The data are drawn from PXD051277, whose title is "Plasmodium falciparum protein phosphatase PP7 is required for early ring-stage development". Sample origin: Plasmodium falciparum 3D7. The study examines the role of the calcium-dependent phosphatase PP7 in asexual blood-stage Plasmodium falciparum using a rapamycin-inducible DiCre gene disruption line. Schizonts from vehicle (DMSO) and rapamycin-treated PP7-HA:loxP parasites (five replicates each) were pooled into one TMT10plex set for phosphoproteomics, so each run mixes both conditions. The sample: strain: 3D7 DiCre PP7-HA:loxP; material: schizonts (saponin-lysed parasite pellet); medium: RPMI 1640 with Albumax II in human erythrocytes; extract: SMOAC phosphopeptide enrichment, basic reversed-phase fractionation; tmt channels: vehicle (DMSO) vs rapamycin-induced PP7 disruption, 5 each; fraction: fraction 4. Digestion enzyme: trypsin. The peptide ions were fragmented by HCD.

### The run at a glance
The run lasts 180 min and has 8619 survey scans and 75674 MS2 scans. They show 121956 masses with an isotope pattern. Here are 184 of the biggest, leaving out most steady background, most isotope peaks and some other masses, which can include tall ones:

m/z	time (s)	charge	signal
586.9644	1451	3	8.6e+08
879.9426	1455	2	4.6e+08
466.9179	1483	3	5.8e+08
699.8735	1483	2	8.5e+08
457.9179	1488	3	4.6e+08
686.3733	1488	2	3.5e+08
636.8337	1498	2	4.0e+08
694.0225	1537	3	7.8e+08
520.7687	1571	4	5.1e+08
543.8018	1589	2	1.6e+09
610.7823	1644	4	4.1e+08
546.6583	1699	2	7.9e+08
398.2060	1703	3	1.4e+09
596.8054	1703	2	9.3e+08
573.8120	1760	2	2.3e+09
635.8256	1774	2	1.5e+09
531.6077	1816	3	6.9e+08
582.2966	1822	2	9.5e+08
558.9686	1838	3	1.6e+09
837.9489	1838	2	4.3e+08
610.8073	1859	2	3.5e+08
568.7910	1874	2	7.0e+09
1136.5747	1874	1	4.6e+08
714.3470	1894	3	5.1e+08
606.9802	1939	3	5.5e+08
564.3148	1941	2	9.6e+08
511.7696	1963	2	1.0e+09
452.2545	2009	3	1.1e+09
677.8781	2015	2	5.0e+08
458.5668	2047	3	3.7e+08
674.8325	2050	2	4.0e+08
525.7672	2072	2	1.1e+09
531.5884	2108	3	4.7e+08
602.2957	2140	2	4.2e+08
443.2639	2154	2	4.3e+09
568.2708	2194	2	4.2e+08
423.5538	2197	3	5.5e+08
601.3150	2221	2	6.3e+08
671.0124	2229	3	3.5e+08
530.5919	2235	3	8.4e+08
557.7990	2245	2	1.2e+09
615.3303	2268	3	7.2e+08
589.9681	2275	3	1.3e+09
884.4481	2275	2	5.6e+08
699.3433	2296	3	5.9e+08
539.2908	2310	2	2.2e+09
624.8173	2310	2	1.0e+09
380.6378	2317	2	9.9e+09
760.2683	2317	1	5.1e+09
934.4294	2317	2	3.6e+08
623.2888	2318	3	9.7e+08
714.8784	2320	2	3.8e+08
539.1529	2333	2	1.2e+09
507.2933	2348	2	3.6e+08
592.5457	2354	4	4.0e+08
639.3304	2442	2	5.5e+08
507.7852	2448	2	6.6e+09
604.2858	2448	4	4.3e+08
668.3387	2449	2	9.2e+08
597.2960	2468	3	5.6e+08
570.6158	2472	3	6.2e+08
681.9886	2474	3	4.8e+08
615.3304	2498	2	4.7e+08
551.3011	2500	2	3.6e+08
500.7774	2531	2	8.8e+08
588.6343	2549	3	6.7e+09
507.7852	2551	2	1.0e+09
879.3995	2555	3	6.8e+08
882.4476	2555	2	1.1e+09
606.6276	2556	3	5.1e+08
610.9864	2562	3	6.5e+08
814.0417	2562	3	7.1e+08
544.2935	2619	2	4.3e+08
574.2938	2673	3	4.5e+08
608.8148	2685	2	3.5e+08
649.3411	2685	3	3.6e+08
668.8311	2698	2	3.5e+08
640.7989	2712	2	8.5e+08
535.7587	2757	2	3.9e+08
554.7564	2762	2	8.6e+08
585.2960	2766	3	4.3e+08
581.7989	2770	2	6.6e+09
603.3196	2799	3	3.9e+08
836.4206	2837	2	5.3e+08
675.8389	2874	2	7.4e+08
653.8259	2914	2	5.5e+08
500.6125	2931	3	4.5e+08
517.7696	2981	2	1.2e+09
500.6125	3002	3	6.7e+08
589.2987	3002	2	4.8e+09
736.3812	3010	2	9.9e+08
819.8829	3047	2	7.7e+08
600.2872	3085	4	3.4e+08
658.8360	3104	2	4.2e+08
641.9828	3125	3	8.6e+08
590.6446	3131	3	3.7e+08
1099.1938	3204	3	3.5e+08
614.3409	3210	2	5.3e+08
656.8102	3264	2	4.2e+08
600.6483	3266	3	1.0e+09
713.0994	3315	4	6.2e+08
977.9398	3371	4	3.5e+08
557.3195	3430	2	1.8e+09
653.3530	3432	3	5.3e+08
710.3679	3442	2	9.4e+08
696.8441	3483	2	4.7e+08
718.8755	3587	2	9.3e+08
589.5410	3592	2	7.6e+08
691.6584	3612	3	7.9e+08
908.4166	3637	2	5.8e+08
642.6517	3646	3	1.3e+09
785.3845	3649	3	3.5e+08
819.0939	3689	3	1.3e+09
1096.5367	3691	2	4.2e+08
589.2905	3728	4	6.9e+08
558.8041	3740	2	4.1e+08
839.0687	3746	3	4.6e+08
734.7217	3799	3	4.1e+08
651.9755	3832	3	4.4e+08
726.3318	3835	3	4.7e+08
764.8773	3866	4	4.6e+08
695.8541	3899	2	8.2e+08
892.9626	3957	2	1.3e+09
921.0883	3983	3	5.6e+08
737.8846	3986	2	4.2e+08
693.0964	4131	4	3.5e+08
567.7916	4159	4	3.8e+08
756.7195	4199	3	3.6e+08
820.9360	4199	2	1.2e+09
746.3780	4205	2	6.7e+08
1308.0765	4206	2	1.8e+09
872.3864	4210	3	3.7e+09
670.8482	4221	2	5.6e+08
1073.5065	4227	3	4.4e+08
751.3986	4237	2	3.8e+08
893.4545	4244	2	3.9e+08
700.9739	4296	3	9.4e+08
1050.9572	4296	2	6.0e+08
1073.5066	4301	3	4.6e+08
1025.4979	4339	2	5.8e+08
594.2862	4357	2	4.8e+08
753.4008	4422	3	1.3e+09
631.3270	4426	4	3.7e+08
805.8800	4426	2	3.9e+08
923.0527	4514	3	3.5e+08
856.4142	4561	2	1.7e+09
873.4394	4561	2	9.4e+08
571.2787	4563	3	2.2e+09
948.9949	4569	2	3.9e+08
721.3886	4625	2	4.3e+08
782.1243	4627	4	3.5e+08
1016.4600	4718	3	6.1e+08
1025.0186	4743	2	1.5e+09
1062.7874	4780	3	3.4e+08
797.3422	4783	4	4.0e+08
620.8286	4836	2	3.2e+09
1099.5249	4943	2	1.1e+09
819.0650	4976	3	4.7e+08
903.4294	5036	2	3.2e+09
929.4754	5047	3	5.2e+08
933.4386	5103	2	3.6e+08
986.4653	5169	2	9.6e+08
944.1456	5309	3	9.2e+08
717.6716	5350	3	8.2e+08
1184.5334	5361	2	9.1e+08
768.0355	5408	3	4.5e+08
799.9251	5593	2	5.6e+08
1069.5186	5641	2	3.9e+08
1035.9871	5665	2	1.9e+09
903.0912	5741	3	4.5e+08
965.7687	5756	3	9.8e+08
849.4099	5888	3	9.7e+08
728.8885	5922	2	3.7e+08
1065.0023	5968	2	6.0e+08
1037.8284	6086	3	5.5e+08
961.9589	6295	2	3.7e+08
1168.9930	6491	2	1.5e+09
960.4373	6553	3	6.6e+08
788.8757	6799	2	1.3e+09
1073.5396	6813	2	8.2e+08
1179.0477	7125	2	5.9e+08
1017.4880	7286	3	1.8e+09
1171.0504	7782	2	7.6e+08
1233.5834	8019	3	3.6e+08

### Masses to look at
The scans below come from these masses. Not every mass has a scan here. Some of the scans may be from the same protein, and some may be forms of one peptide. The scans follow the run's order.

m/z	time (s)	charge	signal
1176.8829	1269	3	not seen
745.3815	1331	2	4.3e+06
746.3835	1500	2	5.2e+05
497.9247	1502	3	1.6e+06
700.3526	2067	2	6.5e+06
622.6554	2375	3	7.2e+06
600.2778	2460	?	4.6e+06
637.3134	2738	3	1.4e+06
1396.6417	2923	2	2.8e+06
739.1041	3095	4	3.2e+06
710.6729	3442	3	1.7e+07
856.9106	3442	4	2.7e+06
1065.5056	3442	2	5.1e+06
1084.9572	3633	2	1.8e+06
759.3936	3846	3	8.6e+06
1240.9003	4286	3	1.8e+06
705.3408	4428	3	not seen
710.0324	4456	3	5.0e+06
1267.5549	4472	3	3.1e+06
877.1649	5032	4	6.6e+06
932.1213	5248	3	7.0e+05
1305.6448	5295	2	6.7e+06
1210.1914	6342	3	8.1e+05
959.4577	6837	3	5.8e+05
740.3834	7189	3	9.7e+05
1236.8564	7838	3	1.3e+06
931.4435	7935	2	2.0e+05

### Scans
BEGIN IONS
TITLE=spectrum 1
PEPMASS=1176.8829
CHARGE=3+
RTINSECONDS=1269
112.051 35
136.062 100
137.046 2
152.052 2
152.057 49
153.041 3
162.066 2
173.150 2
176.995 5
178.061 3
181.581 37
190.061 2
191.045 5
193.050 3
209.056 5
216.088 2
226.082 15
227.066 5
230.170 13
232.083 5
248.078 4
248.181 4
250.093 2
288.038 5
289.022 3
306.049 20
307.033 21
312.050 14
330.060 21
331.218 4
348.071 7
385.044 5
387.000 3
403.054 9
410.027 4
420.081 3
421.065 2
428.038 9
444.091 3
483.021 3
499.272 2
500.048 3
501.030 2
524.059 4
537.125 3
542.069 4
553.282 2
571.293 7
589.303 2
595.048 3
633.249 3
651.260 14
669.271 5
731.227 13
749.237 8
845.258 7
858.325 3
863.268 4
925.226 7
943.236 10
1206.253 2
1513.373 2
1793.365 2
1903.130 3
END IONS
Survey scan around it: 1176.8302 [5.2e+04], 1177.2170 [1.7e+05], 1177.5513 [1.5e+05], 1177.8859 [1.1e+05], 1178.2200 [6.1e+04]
Sequence: unidentified

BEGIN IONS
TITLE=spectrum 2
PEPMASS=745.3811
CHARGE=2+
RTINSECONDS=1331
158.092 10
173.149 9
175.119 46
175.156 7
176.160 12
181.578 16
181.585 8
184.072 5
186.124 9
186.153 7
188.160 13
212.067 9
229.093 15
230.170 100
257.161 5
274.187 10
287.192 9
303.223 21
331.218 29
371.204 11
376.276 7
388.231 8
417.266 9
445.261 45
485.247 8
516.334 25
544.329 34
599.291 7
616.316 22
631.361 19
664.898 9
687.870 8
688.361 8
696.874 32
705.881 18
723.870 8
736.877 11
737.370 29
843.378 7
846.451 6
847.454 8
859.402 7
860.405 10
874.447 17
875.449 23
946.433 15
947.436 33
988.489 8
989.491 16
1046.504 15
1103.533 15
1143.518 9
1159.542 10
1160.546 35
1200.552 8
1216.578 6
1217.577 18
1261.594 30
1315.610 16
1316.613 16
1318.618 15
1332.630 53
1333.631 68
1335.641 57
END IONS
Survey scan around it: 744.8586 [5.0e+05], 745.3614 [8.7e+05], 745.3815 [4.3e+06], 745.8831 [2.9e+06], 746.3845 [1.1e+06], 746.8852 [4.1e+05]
Sequence: (tmt)-TNVSNENNNVR
Conf.: almost certain
Annotation:
- y1, 175.119
- y2, 274.187
- y3, 388.231
- y5, 616.316
- y7, 859.402
- y8, 946.433
- y10, 1159.542
- b1, 331.218
- b2, 445.261
- b3, 544.329
- b4, 631.361
- b6, 874.447
- b7, 988.489
- b9, 1216.578
- y1-NH3, 158.092
- y2-NH3, 257.161
- y3-NH3, 371.204
- y4-NH3, 485.247
- y5-NH3, 599.291
- a1, 303.223
- a2, 417.266
- a3, 516.334
- a6, 846.451
- whole tag, 230.170

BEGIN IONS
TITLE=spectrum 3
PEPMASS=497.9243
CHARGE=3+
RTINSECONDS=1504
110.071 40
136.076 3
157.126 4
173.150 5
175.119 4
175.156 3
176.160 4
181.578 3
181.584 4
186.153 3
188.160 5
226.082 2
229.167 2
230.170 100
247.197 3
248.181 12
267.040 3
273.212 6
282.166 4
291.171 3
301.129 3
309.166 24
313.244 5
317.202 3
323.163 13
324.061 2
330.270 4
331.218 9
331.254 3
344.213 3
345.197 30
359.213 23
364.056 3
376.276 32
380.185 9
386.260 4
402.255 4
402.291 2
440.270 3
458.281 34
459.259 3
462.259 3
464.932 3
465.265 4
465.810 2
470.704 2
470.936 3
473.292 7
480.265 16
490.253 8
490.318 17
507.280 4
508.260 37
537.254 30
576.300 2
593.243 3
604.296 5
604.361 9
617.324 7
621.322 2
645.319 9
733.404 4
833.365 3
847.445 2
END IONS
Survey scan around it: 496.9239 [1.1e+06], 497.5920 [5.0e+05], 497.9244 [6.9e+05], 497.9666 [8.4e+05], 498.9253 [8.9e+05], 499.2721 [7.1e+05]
Sequence: (tmt)-DYHNENNK(tmt)
Conf.: almost certain
Annotation:
- y1, 376.276
- y2, 490.318
- y3, 604.361
- y4, 733.404
- y5, 847.445
- b1, 345.197
- b2, 508.260
- b3, 645.319
- b3(2+), 323.163
- b4(2+), 380.185
- y2-NH3, 473.292
- b2-H2O, 490.253
- a1, 317.202
- a2, 480.265
- a3, 617.324
- int. YH, 301.129
- Imm-H, 110.071
- Imm-Y, 136.076
- whole tag, 230.170

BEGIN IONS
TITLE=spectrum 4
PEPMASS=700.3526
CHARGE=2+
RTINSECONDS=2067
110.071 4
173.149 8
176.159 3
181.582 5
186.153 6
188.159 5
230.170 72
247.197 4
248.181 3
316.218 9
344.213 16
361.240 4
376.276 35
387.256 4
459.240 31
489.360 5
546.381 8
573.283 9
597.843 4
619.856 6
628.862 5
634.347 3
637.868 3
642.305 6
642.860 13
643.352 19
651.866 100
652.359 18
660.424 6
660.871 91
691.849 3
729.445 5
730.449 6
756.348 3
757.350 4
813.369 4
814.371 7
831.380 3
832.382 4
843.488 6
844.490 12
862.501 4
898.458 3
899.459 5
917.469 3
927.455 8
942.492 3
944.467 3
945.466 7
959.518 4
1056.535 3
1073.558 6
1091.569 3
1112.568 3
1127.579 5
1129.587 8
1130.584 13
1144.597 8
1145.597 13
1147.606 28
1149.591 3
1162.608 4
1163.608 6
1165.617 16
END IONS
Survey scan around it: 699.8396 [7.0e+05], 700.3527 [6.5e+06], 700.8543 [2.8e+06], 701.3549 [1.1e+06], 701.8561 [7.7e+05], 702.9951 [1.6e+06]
Sequence: (tmt)-NDNS(ph)NGIK(tmt)
Conf.: almost certain
Annotation:
- y1, 376.276
- y2, 489.360
- y3, 546.381
- y4, 660.424
- b1, 344.213
- b2, 459.240
- b3, 573.283
- y5-H3PO4, 729.445
- y6-H3PO4, 843.488
- b4-H3PO4, 642.305
- b5-H3PO4, 756.348
- b6-H3PO4, 813.369
- a1, 316.218
- whole tag, 230.170

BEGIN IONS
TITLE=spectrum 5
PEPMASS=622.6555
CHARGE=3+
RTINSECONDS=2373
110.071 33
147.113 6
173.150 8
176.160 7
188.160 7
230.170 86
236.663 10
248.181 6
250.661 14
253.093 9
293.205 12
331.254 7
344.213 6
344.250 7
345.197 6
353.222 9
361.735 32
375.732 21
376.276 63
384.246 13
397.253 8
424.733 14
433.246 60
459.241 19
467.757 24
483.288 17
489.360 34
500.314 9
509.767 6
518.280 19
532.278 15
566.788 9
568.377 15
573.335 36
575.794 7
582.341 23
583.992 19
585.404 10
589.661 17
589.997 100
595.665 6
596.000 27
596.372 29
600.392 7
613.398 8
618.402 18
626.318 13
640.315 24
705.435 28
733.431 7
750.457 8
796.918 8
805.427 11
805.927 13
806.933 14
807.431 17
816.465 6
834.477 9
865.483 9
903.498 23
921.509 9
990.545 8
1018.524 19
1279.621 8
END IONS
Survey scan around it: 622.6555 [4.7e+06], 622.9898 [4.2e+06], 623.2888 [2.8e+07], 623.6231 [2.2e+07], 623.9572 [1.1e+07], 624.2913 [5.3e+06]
Sequence: (tmt)-RNIHDS(ph)ESEIK(tmt)
Conf.: almost certain
Annotation:
- y1, 376.276
- y2, 489.360
- y3, 618.402
- y4, 705.435
- y4(2+), 353.222
- y5, 834.477
- b2, 500.314
- b2(2+), 250.661
- b3, 613.398
- b4, 750.457
- b4(2+), 375.732
- b5, 865.483
- b5(2+), 433.246
- y3-H2O, 600.392
- y4-H2O(2+), 344.213
- y5-H2O, 816.465
- y6-H3PO4, 903.498
- y7-H3PO4, 1018.524
- y7-H3PO4(2+), 509.767
- b2-NH3, 483.288
- b3-NH3, 596.372
- b4-NH3, 733.431
- b5-NH3(2+), 424.733
- b6-H3PO4(2+), 467.757
- b7-H3PO4(2+), 532.278
- b8-H3PO4(2+), 575.794
- b9-H3PO4, 1279.621
- b9-H3PO4(2+), 640.315
- a3, 585.404
- precursor-H3PO4(3+), 589.997
- int. HD, 253.093
- Imm-H, 110.071
- whole tag, 230.170

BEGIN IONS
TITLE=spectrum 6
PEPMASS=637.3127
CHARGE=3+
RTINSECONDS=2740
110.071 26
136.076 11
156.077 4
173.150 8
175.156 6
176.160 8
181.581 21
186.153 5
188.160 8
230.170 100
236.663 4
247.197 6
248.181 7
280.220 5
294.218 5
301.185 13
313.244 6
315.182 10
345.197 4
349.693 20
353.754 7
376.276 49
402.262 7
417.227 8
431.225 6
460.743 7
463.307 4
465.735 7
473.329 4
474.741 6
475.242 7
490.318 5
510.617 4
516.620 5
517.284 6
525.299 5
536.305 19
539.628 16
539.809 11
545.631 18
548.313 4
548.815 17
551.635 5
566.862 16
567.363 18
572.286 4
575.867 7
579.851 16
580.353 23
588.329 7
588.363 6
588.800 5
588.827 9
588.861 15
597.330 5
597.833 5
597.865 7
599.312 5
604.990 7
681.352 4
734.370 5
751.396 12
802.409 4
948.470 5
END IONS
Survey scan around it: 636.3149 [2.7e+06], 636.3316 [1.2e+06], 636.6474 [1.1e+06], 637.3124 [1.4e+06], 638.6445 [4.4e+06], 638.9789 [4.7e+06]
Sequence: (tmt)-RNES(ph)YSLNTC(cam)K(tmt)
Conf.: almost certain
Annotation:
- y1, 376.276
- y2, 536.305
- y4, 751.396
- b3(2+), 315.182
- y4-NH3, 734.370
- b4-H3PO4(2+), 349.693
- b5-H3PO4(2+), 431.225
- b6-H3PO4, 948.470
- b6-H3PO4(2+), 474.741
- Imm-Y, 136.076
- whole tag, 230.170
- b6-H3PO4(2+) 13C, 475.242

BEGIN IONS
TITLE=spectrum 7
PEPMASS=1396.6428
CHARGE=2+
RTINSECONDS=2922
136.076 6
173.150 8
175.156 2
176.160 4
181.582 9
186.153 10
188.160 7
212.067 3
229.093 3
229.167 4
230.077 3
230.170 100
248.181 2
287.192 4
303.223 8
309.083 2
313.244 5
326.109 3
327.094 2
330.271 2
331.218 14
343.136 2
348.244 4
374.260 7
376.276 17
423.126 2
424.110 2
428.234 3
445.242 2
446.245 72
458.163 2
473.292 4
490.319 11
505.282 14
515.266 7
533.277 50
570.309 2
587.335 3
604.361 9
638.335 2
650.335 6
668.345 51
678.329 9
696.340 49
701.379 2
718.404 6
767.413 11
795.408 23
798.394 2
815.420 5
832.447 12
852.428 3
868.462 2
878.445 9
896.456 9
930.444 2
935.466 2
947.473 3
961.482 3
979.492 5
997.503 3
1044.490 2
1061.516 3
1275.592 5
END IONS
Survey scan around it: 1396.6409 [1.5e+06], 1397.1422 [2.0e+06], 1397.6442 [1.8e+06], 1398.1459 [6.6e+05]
Sequence: (tmt)-TDSYVTTYDNNNNNDNNNNK(tmt)
Conf.: almost certain
Annotation:
- y1, 376.276
- y2, 490.319
- y3, 604.361
- y4, 718.404
- y5, 832.447
- y6, 947.473
- y7, 1061.516
- b1, 331.218
- b2, 446.245
- b3, 533.277
- b4, 696.340
- b5, 795.408
- b6, 896.456
- b7, 997.503
- b9, 1275.592
- y2-NH3, 473.292
- y3-NH3, 587.335
- y4-NH3, 701.379
- y5-NH3, 815.420
- y6-NH3, 930.444
- y7-NH3, 1044.490
- b2-H2O, 428.234
- b3-H2O, 515.266
- b4-H2O, 678.329
- b6-H2O, 878.445
- b7-H2O, 979.492
- a1, 303.223
- a3, 505.282
- a4, 668.345
- a5, 767.413
- a6, 868.462
- int. NN, 229.093
- int. DN, 230.077
- int. NNN, 343.136
- int. DNNN, 458.163
- Imm-Y, 136.076
- whole tag, 230.170

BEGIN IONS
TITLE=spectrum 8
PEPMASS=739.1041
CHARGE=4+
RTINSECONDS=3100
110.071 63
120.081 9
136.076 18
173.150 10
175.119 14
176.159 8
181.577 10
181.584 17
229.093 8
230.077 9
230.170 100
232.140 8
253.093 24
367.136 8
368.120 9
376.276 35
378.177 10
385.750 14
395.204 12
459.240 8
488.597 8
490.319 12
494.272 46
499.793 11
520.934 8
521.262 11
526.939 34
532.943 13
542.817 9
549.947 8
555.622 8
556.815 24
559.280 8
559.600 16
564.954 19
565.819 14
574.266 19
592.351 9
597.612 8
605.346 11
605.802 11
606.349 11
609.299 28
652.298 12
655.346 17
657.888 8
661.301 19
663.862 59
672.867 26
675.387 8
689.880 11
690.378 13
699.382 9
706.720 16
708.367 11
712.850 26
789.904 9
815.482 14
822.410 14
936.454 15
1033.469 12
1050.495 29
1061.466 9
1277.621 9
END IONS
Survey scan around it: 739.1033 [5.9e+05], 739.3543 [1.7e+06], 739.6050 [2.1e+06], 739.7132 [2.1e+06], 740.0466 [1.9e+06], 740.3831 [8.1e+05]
Sequence: (tmt)-K(tmt)NS(ph)NNNVDHDNINNNVDVYGR
Conf.: almost certain
Annotation:
- y1, 175.119
- y2, 232.140
- y3, 395.204
- y4, 494.272
- y5, 609.299
- y6, 708.367
- y7, 822.410
- y8, 936.454
- y9, 1050.495
- y11, 1277.621
- b6(2+), 605.802
- b8(2+), 712.850
- b10(3+), 559.600
- b11(3+), 597.612
- y3-NH3, 378.177
- y9-NH3, 1033.469
- b3-H3PO4(2+), 385.750
- b5-H3PO4(2+), 499.793
- b6-H3PO4(2+), 556.815
- b7-H3PO4(2+), 606.349
- b8-H3PO4(2+), 663.862
- b10-H3PO4(2+), 789.904
- int. NN, 229.093
- int. DN, 230.077
- int. DH, 253.093
- int. HDN, 367.136
- int. DHD, 368.120
- Imm-H, 110.071
- Imm-Y, 136.076
- whole tag, 230.170

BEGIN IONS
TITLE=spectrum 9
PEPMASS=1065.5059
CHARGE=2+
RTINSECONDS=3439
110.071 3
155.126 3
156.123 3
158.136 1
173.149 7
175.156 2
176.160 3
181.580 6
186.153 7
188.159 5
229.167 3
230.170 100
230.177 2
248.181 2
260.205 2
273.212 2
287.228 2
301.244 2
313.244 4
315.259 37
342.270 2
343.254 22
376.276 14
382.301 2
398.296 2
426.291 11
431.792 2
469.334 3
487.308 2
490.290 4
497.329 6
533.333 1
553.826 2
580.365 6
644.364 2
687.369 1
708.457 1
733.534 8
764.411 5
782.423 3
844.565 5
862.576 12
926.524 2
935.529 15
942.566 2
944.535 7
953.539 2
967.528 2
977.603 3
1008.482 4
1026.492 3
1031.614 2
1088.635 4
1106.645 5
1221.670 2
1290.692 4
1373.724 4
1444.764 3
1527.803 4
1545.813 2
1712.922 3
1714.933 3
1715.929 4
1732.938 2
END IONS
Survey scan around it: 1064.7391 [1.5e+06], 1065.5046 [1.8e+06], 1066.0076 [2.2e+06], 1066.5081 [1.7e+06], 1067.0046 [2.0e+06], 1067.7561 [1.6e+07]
Sequence: (tmt)-IM(ox)AT(ph)S(ph)DEDEK(tmt)K(tmt)
Conf.: almost certain
Annotation:
- y1, 376.276
- y2, 733.534
- y3, 862.576
- y4, 977.603
- y5, 1106.645
- y5(2+), 553.826
- y6, 1221.670
- b1, 343.254
- b2, 490.290
- y3-H2O, 844.565
- y5-H2O, 1088.635
- y7-H3PO4, 1290.692
- b2-CH4SO, 426.291
- b3-CH4SO, 497.329
- b4-H3PO4, 644.364
- a1, 315.259
- a3, 533.333
- whole tag, 230.170

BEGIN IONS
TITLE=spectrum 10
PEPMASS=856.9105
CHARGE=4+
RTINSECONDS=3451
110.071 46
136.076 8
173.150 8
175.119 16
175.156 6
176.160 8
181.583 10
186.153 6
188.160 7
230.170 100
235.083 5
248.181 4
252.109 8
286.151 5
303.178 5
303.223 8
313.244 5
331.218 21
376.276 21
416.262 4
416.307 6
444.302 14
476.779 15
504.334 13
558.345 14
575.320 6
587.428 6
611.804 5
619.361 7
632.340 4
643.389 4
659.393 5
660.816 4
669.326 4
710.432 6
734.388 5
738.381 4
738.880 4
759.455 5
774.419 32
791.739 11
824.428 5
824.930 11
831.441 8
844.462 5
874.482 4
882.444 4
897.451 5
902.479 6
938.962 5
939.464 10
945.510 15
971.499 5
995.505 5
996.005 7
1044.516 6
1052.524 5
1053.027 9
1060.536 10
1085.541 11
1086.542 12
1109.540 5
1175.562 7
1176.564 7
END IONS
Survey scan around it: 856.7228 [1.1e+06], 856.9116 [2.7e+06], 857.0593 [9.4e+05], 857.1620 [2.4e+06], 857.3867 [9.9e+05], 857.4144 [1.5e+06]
Sequence: (tmt)-TINTN(deam)GAS(ph)NHNINDK(tmt)DDDTSNNLIQR as its M+1 isotope
Conf.: highly likely
Annotation:
- y1, 175.119
- y2, 303.178
- y3, 416.262
- y5, 643.389
- y7, 844.462
- y8, 945.510
- y9, 1060.536
- y10, 1175.562
- y12(2+), 824.428
- y14(2+), 938.962
- y15(2+), 995.505
- y16(2+), 1052.524
- b1, 331.218
- b2, 444.302
- b3, 558.345
- b4, 659.393
- b5, 774.419
- b6, 831.441
- b7, 902.479
- y2-NH3, 286.151
- b8-H3PO4, 971.499
- b9-H3PO4, 1085.541
- b10-H3PO4(2+), 611.804
- a1, 303.223
- a2, 416.307
- a7, 874.482
- int. NH, 252.109
- Imm-H, 110.071
- whole tag, 230.170
- y12(2+) 13C, 824.930
- y14(2+) 13C, 939.464
- y15(2+) 13C, 996.005
- y16(2+) 13C, 1053.027
- b9-H3PO4 13C, 1086.542
- y10 13C, 1176.564

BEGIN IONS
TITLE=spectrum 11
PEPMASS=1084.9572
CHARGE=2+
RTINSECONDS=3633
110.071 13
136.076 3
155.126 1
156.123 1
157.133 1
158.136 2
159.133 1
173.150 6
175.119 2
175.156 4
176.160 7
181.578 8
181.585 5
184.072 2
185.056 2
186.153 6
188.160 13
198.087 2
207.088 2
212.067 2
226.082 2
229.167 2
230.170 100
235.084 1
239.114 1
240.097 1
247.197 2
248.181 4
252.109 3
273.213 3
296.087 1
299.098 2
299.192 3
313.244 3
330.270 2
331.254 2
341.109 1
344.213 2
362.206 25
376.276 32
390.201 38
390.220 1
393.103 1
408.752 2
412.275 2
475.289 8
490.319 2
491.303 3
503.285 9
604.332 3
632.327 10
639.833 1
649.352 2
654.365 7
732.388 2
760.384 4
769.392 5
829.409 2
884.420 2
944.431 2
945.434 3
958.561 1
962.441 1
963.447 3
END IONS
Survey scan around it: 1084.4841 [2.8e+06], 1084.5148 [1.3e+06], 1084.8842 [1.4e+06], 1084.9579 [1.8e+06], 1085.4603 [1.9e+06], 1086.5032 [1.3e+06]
Sequence: (tmt)-C(cam)IEQS(ph)DNEDDYDK(tmt)
Conf.: almost certain
Annotation:
- y1, 376.276
- y2, 491.303
- y3, 654.365
- y4, 769.392
- y5, 884.420
- b1, 390.201
- b2, 503.285
- b3, 632.327
- b4, 760.384
- b5-H3PO4, 829.409
- b6-H3PO4, 944.431
- a1, 362.206
- a2, 475.289
- a3, 604.332
- a4, 732.388
- Imm-Y, 136.076
- whole tag, 230.170

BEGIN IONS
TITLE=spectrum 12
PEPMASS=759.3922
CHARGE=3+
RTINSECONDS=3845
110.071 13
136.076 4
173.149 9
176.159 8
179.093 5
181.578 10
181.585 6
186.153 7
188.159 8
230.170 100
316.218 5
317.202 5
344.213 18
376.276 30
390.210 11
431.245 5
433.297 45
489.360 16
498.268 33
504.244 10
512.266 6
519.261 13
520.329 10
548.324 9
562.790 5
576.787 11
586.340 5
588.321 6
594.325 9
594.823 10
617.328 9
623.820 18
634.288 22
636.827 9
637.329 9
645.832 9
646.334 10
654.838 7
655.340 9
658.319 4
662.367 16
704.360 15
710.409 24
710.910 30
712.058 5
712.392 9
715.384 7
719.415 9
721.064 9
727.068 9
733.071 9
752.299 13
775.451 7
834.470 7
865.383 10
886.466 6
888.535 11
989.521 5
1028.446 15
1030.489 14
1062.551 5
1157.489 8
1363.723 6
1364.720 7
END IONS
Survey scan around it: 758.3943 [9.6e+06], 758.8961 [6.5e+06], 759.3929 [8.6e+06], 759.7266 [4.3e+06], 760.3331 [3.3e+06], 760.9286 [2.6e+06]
Sequence: (tmt)-SSDDK(tmt)TT(ph)DIINDGK(tmt)
Conf.: about even
Next best: (tmt)-SSDDK(tmt)T(ph)TDIINDGK(tmt) (about even)
Annotation, assuming the first:
- y1, 376.276
- y2, 433.297
- y3, 548.324
- y4, 662.367
- y5, 775.451
- y6, 888.535
- b1, 317.202
- b3, 519.261
- b4, 634.288
- y9-H3PO4(2+), 594.325
- b7-H3PO4(2+), 588.321
- b8-H3PO4(2+), 645.832
- whole tag, 230.170
- y9-H3PO4(2+) 13C, 594.823
- b8-H3PO4(2+) 13C, 646.334

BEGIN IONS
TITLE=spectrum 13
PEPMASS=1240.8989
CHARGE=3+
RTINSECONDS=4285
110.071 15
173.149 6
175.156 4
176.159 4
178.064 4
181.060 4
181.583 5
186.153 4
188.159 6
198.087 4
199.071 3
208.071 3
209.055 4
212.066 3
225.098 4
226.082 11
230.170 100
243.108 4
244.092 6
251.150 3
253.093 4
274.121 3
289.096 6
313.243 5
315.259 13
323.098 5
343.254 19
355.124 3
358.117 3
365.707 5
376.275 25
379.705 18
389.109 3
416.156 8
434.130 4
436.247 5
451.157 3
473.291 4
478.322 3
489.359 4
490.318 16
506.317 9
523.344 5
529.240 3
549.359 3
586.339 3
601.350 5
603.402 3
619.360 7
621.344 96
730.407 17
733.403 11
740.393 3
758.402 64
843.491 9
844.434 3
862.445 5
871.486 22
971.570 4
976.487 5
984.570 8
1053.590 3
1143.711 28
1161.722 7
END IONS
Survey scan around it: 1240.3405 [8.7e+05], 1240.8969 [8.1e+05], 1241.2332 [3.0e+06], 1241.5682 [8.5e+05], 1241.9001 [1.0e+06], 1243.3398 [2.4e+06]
Sequence: (tmt)-IYDHIIC(cam)QSEGDNNQNENENQNENENK(tmt)
Conf.: highly likely
Annotation:
- y1, 376.275
- y2, 490.318
- y3, 619.360
- y4, 733.403
- y5, 862.445
- y6, 976.487
- b1, 343.254
- b2, 506.317
- b3, 621.344
- b4, 758.402
- b4(2+), 379.705
- b5, 871.486
- b5(2+), 436.247
- b6, 984.570
- y2-NH3, 473.291
- y3-H2O, 601.350
- y5-H2O, 844.434
- b4-H2O, 740.393
- a1, 315.259
- a2, 478.322
- a4, 730.407
- a5, 843.491
- int. DH-CO, 225.098
- int. NE-H2O, 226.082
- int. NQ, 243.108
- int. NE, 244.092
- int. HI, 251.150
- int. DH, 253.093
- int. IC(cam), 274.121
- int. C(cam)Q, 289.096
- int. YDH, 416.156
- int. YDHI, 529.240
- Imm-H, 110.071
- whole tag, 230.170

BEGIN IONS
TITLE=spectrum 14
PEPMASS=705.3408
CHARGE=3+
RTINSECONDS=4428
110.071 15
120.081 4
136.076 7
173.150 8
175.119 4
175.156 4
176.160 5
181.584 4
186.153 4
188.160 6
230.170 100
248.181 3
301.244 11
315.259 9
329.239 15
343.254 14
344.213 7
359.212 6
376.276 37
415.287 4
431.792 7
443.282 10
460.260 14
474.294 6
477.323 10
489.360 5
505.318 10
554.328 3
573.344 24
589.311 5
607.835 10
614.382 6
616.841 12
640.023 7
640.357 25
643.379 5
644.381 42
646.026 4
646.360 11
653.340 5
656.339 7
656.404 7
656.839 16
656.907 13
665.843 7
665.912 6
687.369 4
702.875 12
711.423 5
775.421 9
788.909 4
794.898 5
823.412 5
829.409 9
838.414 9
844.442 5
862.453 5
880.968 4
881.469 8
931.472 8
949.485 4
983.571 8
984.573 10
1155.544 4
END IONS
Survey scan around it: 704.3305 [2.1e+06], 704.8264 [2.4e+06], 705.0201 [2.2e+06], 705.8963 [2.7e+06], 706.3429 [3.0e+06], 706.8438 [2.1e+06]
Relative to scan 9, the neutral mass is about 16.00 Da lighter. The peaks in common include scan 9's b1 and y1. Moved by the same mass: that scan's b2 to 474.294.
Sequence: (tmt)-IMAT(ph)S(ph)DEDEK(tmt)K(tmt)
Conf.: highly likely
Annotation:
- y1, 376.276
- y3(2+), 431.792
- b1, 343.254
- b2, 474.294
- a1, 315.259
- whole tag, 230.170

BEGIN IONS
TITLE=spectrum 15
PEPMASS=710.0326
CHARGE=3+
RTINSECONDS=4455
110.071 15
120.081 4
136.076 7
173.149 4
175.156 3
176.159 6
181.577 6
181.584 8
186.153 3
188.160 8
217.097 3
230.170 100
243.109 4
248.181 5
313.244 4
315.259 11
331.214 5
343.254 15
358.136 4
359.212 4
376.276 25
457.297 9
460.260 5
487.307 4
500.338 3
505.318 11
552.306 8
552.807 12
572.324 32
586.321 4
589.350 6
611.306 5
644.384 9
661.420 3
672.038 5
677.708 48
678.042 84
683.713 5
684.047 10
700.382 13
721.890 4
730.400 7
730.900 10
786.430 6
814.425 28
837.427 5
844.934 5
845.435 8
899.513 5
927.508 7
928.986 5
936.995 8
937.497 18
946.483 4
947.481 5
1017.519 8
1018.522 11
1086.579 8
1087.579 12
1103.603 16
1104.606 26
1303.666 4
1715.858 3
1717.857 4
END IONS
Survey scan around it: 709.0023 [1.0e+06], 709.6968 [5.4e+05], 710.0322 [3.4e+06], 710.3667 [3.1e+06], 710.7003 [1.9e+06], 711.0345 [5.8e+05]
Sequence: (tmt)-INDQNIPS(ph)FEREK(tmt)
Conf.: almost certain
Annotation:
- y1, 376.276
- y2, 505.318
- y3, 661.420
- y3(2+), 331.214
- b1, 343.254
- b2, 457.297
- b3, 572.324
- b4, 700.382
- b5, 814.425
- b6, 927.508
- y2-H2O, 487.307
- y5-H2O(2+), 460.260
- y7-H3PO4, 1103.603
- y7-H3PO4(2+), 552.306
- a1, 315.259
- a5, 786.430
- a6, 899.513
- int. NDQ, 358.136
- Imm-F, 120.081
- whole tag, 230.170

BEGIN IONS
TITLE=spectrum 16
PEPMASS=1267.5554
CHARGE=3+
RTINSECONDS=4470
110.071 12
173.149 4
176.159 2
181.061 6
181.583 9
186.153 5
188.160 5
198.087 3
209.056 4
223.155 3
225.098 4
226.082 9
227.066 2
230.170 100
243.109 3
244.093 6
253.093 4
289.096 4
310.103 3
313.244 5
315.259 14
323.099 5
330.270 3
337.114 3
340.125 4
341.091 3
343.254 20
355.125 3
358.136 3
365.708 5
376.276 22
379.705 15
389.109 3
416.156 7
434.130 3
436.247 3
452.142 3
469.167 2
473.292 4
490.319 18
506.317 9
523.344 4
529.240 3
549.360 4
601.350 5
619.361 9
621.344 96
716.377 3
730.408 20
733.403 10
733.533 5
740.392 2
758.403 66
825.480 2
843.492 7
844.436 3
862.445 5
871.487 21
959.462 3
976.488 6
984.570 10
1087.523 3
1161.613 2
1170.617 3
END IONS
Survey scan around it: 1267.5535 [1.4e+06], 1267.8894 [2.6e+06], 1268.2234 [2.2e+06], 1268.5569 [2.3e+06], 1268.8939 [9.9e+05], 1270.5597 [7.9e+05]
Compared with scan 13, the neutral mass is about 79.97 Da heavier. Recurring here: that scan's b5(2+), b6, y1, y2, y3, y4, y5 and y6.
Sequence: (tmt)-IYDHIIC(cam)QS(ph)EGDNNQNENENQNENENK(tmt)
Conf.: highly likely
Annotation:
- y1, 376.276
- y2, 490.319
- y3, 619.361
- y4, 733.403
- y5, 862.445
- y6, 976.488
- b1, 343.254
- b2, 506.317
- b3, 621.344
- b4, 758.403
- b4(2+), 379.705
- b5, 871.487
- b5(2+), 436.247
- b6, 984.570
- y2-NH3, 473.292
- y3-H2O, 601.350
- y4-NH3, 716.377
- y5-H2O, 844.436
- y6-NH3, 959.462
- y7-NH3, 1087.523
- b4-H2O, 740.392
- a1, 315.259
- a4, 730.408
- a5, 843.492
- int. DH-CO, 225.098
- int. NE-H2O, 226.082
- int. NQ, 243.109
- int. NE, 244.093
- int. DH, 253.093
- int. C(cam)Q, 289.096
- int. NEN-H2O, 340.125
- int. NEN, 358.136
- int. YDH, 416.156
- int. YDHI, 529.240
- Imm-H, 110.071
- whole tag, 230.170

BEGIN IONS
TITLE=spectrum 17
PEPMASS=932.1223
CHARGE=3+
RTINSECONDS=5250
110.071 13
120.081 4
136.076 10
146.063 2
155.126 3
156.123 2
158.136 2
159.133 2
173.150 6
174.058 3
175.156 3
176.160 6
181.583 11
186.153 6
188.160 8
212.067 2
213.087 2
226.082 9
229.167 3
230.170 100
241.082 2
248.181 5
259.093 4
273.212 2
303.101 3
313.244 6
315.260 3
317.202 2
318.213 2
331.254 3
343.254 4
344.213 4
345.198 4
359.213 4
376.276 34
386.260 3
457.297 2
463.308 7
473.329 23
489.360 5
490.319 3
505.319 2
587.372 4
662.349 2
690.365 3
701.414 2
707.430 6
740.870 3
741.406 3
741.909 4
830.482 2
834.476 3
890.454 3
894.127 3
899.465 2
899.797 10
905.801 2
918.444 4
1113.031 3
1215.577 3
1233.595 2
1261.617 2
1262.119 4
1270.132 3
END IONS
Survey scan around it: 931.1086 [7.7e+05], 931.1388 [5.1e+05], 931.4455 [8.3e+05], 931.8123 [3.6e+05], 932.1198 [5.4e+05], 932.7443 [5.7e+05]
Sequence: (ac)-MEEEK(tmt)LS(ph)DRYVSFQNNPK(tmt)
Conf.: about even
Next best: (ac)-MEEEK(tmt)LSDRYVS(ph)FQNNPK(tmt) (less likely); (ac)-MEEEK(tmt)LSDRY(ph)VSFQNNPK(tmt) (less likely)
Annotation, assuming the first:
- y1, 376.276
- y2, 473.329
- y3, 587.372
- y4, 701.414
- y10(2+), 741.406
- b1, 174.058
- b2, 303.101
- b5, 918.444
- b8-H3PO4, 1215.577
- a1, 146.063
- a5, 890.454
- precursor-H3PO4(3+), 899.465
- Imm-F, 120.081
- Imm-Y, 136.076
- whole tag, 230.170
- y10(2+) 13C, 741.909

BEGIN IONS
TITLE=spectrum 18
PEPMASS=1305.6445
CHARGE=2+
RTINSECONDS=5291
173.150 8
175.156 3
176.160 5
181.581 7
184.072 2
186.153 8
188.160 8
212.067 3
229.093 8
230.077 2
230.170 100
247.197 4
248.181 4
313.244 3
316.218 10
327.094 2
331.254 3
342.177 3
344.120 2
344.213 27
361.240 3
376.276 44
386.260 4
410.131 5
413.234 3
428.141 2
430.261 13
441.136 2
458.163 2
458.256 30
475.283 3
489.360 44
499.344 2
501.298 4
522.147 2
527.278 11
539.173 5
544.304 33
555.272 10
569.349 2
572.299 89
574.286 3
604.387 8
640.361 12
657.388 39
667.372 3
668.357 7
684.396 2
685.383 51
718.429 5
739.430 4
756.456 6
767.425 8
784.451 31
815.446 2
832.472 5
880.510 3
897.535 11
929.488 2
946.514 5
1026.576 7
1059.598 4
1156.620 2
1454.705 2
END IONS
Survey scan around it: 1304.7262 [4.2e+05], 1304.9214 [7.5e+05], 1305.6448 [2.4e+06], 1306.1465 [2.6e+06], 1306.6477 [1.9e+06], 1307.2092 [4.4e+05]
Sequence: (tmt)-NNNIVLEES(ph)NDINNNDIK(tmt)
Conf.: almost certain
Annotation:
- y1, 376.276
- y2, 489.360
- y3, 604.387
- y4, 718.429
- y5, 832.472
- y6, 946.514
- y7, 1059.598
- b1, 344.213
- b2, 458.256
- b3, 572.299
- b4, 685.383
- b5, 784.451
- b6, 897.535
- b7, 1026.576
- y5-NH3, 815.446
- y6-NH3, 929.488
- y8-H2O, 1156.620
- b3-NH3, 555.272
- b4-H2O, 667.372
- b4-NH3, 668.357
- b5-NH3, 767.425
- b6-NH3, 880.510
- a1, 316.218
- a2, 430.261
- a3, 544.304
- a4, 657.388
- a5, 756.456
- int. NN, 229.093
- int. ND, 230.077
- int. NNI, 342.177
- int. NND, 344.120
- int. NNND, 458.163
- int. LEES(ph), 539.173
- whole tag, 230.170

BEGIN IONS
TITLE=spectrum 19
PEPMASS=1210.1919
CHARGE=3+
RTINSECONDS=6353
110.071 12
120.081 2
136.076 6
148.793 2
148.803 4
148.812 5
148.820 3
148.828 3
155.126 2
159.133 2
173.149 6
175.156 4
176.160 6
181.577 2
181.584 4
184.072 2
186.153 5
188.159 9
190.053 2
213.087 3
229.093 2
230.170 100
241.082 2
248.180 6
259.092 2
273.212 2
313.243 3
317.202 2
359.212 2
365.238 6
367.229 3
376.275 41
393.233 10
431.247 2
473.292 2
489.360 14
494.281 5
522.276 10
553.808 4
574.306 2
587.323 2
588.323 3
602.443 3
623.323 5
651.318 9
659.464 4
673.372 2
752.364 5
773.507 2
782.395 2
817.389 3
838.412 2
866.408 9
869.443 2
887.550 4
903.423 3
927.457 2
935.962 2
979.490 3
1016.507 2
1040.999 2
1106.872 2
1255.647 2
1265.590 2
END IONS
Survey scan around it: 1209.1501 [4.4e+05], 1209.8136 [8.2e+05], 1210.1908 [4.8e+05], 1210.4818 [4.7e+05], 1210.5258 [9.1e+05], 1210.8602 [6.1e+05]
Sequence: (tmt)-YEETNIS(ph)TDK(tmt)DDNNS(ph)S(ph)DDNNGIIK(tmt)
Conf.: less likely
Next best: (tmt)-YEETNIS(ph)T(ph)DK(tmt)DDNNSS(ph)DDNNGIIK(tmt) (less likely); (tmt)-YEETNIST(ph)DK(tmt)DDNNS(ph)S(ph)DDNNGIIK(tmt) (less likely); (tmt)-YEETNIS(ph)T(ph)DK(tmt)DDNNS(ph)SDDNNGIIK(tmt) (less likely)
Annotation, assuming the first:
- y1, 376.275
- y2, 489.360
- y3, 602.443
- y4, 659.464
- y5, 773.507
- y6, 887.550
- b1, 393.233
- b2, 522.276
- b3, 651.318
- b4, 752.364
- b5, 866.408
- b6, 979.490
- a1, 365.238
- a2, 494.281
- a3, 623.323
- a5, 838.412
- int. DK(tmt)D, 588.323
- Imm-Y, 136.076
- whole tag, 230.170

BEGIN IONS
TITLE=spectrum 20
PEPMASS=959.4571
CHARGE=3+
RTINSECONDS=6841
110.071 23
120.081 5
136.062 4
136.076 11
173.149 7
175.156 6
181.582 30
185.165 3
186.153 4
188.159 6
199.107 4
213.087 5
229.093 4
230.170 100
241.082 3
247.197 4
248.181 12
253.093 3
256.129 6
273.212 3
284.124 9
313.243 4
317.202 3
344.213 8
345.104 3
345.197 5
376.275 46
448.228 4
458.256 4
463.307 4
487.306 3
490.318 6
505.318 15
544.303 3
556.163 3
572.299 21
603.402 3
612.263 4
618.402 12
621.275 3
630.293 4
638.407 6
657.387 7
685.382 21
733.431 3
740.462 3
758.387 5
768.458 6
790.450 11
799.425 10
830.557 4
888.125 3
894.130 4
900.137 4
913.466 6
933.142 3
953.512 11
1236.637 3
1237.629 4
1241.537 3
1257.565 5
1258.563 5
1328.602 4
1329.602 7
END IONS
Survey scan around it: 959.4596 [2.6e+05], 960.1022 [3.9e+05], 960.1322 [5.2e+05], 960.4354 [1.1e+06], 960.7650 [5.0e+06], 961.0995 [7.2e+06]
Sequence: (tmt)-NNNINNNDDALVDS(ph)VYGDIEK(tmt) as its M+2 isotope
Conf.: almost certain
Annotation:
- y1, 376.275
- y2, 505.318
- y3, 618.402
- y4, 733.431
- y5, 790.450
- y6, 953.512
- b1, 344.213
- b2, 458.256
- b3, 572.299
- b4, 685.382
- b5, 799.425
- b6, 913.466
- b9, 1257.565
- b10, 1328.602
- y2-H2O, 487.306
- y9-H3PO4, 1236.637
- a3, 544.303
- a4, 657.387
- int. NDD, 345.104
- Imm-Y, 136.076
- whole tag, 230.170
- b9 13C, 1258.563
- b10 13C, 1329.602

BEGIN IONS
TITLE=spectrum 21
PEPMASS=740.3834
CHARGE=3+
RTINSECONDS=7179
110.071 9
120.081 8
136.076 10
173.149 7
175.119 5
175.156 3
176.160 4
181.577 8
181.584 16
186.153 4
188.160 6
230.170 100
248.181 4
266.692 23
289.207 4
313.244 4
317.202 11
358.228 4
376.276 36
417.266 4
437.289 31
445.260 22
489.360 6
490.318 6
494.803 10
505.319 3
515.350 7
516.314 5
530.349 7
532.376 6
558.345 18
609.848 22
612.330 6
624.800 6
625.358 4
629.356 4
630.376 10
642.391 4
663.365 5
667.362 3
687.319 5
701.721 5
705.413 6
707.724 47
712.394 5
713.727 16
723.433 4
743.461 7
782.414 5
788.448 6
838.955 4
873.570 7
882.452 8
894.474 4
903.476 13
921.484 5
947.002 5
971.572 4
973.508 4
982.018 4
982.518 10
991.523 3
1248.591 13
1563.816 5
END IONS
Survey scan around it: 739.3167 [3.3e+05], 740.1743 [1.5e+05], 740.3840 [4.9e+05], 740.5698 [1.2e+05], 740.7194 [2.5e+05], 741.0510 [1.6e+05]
Sequence: (tmt)-SQLFT(ph)DTEDLLDRK(tmt)
Conf.: almost certain
Annotation:
- y1, 376.276
- y2, 532.376
- y2(2+), 266.692
- y5, 873.570
- y5(2+), 437.289
- y6(2+), 494.803
- y8(2+), 609.848
- y9(2+), 667.362
- b1, 317.202
- b2, 445.260
- b3, 558.345
- b4, 705.413
- y2-NH3, 515.350
- y3-NH3, 630.376
- y4-NH3, 743.461
- y6-NH3, 971.572
- y11-H3PO4, 1563.816
- y11-H3PO4(2+), 782.414
- y12-H3PO4(2+), 838.955
- b5-H3PO4, 788.448
- b6-H3PO4, 903.476
- b9-H3PO4, 1248.591
- a1, 289.207
- a2, 417.266
- a3, 530.349
- precursor-H3PO4(3+), 707.724
- Imm-F, 120.081
- whole tag, 230.170

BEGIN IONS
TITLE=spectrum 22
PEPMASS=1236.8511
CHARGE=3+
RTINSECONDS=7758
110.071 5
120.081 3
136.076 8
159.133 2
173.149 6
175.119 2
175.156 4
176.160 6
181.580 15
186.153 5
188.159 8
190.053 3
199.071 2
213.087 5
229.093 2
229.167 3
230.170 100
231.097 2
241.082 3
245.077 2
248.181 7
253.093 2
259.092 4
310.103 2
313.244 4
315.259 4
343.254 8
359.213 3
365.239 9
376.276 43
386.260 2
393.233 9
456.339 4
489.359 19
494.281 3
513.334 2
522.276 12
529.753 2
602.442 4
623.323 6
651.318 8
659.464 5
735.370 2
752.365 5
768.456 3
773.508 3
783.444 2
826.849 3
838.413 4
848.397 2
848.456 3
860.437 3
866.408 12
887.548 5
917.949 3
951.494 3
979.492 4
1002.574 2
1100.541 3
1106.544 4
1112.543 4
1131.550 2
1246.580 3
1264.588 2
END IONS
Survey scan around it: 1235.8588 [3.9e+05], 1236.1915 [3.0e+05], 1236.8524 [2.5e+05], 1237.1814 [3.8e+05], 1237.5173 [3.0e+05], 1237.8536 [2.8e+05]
Sequence: (tmt)-YEETNIS(ph)T(ph)DK(tmt)DDNNS(ph)S(ph)DDNNGIIK(tmt)
Conf.: about even
Annotation:
- y1, 376.276
- y2, 489.359
- y3, 602.442
- y4, 659.464
- y5, 773.508
- y6, 887.548
- y7, 1002.574
- b1, 393.233
- b2, 522.276
- b3, 651.318
- b4, 752.365
- b5, 866.408
- b6, 979.492
- b5-H2O, 848.397
- a1, 365.239
- a2, 494.281
- a3, 623.323
- a5, 838.413
- a6, 951.494
- Imm-Y, 136.076
- whole tag, 230.170

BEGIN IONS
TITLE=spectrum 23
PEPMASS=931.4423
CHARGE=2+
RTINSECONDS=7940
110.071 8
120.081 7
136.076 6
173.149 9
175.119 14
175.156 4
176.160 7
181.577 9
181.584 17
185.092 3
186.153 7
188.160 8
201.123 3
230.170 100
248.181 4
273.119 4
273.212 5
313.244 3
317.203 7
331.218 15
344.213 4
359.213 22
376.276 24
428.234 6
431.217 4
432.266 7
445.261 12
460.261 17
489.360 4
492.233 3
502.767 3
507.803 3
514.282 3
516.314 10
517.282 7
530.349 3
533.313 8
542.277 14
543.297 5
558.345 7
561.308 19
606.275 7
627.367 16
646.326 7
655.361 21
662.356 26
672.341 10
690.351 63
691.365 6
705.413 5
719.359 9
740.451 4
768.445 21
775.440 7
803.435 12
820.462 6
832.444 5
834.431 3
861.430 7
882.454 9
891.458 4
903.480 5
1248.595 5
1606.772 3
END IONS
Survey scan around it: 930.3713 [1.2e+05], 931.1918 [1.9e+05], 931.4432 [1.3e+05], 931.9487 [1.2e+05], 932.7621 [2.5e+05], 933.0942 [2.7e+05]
Compared with scan 21, this peptide measures about 357.26 Da lighter. Shared peaks include that scan's b1, b2, b3 and b4. Shifted by that mass, divided by the ion's charge: that scan's y2 to 175.119 (y1 here), y5 to 516.314 (y4 here), y8(2+) to 431.217 (y7(2+) here).
Sequence: (tmt)-SQLFT(ph)DTEDLLDR
Conf.: almost certain
Annotation:
- y1, 175.119
- y4, 516.314
- y7, 861.430
- y7(2+), 431.217
- b1, 317.203
- b2, 445.261
- b3, 558.345
- b4, 705.413
- y2-NH3, 273.119
- b2-NH3, 428.234
- b6-H3PO4, 903.480
- b9-H3PO4, 1248.595
- a3, 530.349
- precursor-H3PO4(2+), 882.454
- Imm-F, 120.081
- whole tag, 230.170

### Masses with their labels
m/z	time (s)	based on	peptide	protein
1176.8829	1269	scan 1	unknown	-
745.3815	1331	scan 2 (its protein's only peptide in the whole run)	(tmt)-TNVSNENNNVR	General transcription factor TFIIB (Q8I237) (rests on one peptide)
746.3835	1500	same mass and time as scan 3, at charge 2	(tmt)-DYHNENNK(tmt)	Nucleoporin NUP637, putative (C6KST7)
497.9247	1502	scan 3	(tmt)-DYHNENNK(tmt)	Nucleoporin NUP637, putative (C6KST7)
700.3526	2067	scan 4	(tmt)-NDNS(ph)NGIK(tmt)	PIPK domain-containing protein (Q8ILX0)
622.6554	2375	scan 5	(tmt)-RNIHDS(ph)ESEIK(tmt)	PIPK domain-containing protein (Q8ILX0)
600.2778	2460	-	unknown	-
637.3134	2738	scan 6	(tmt)-RNES(ph)YSLNTC(cam)K(tmt)	PIPK domain-containing protein (Q8ILX0)
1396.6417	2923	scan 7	(tmt)-TDSYVTTYDNNNNNDNNNNK(tmt)	PIPK domain-containing protein (Q8ILX0)
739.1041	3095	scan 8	(tmt)-K(tmt)NS(ph)NNNVDHDNINNNVDVYGR	Nucleoporin NUP637, putative (C6KST7)
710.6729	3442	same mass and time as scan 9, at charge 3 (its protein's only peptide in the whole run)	(tmt)-IM(ox)AT(ph)S(ph)DEDEK(tmt)K(tmt)	GPN-loop GTPase 2 (Q8I2X6) (rests on one peptide)
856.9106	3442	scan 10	(tmt)-TINTN(deam)GAS(ph)NHNINDK(tmt)DDDTSNNLIQR as its M+1 isotope	Symplekin C-terminal domain-containing protein (Q8I5M6)
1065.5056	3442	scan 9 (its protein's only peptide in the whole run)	(tmt)-IM(ox)AT(ph)S(ph)DEDEK(tmt)K(tmt)	GPN-loop GTPase 2 (Q8I2X6) (rests on one peptide)
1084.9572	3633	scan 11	(tmt)-C(cam)IEQS(ph)DNEDDYDK(tmt)	Nucleoporin NUP637, putative (C6KST7)
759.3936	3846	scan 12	(tmt)-SSDDK(tmt)TT(ph)DIINDGK(tmt) (site uncertain)	Nucleoporin NUP637, putative (C6KST7)
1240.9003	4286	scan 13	(tmt)-IYDHIIC(cam)QSEGDNNQNENENQNENENK(tmt)	Symplekin C-terminal domain-containing protein (Q8I5M6)
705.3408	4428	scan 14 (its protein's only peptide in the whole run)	(tmt)-IMAT(ph)S(ph)DEDEK(tmt)K(tmt)	GPN-loop GTPase 2 (Q8I2X6) (rests on one peptide)
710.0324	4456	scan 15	(tmt)-INDQNIPS(ph)FEREK(tmt)	Symplekin C-terminal domain-containing protein (Q8I5M6)
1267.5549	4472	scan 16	(tmt)-IYDHIIC(cam)QS(ph)EGDNNQNENENQNENENK(tmt)	Symplekin C-terminal domain-containing protein (Q8I5M6)
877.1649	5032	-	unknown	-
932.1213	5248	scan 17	(ac)-MEEEK(tmt)LS(ph)DRYVSFQNNPK(tmt) (site uncertain)	PIPK domain-containing protein (Q8ILX0)
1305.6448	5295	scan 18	(tmt)-NNNIVLEES(ph)NDINNNDIK(tmt)	Symplekin C-terminal domain-containing protein (Q8I5M6)
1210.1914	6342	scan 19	(tmt)-YEETNIS(ph)TDK(tmt)DDNNS(ph)S(ph)DDNNGIIK(tmt) (site uncertain)	Nucleoporin NUP637, putative (C6KST7)
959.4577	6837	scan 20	(tmt)-NNNINNNDDALVDS(ph)VYGDIEK(tmt) as its M+2 isotope	Nucleoporin NUP637, putative (C6KST7)
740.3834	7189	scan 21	(tmt)-SQLFT(ph)DTEDLLDRK(tmt)	Nucleoporin NUP637, putative (C6KST7)
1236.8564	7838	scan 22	(tmt)-YEETNIS(ph)T(ph)DK(tmt)DDNNS(ph)S(ph)DDNNGIIK(tmt) (only a guess)	Nucleoporin NUP637, putative (C6KST7), if the peptide is right
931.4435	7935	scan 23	(tmt)-SQLFT(ph)DTEDLLDR	Nucleoporin NUP637, putative (C6KST7)

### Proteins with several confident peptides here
- Scans 3, 8, 11, 12, 19, 20, 21 and 23: 8 peptides of Nucleoporin NUP637, putative (PF3D7_0609000, C6KST7). These scans cover residues 194-217, 690-703, 807-827, 2120-2140, 3024-3031, 4680-4692 and 5167-5180 of its 6077 residues. Scan 22 may belong here too.
- Scans 4, 5, 6, 7 and 17: 5 peptides of PIPK domain-containing protein (PF3D7_1412400, Q8ILX0). These scans cover residues 1-18, 1752-1779, 1826-1836 and 2048-2058 of its 3218 residues.
- Scans 10, 13, 15, 16 and 18: 4 peptides of Symplekin C-terminal domain-containing protein (PF3D7_1218200, Q8I5M6). These scans cover residues 285-311, 401-413, 819-844 and 1820-1837 of its 2134 residues.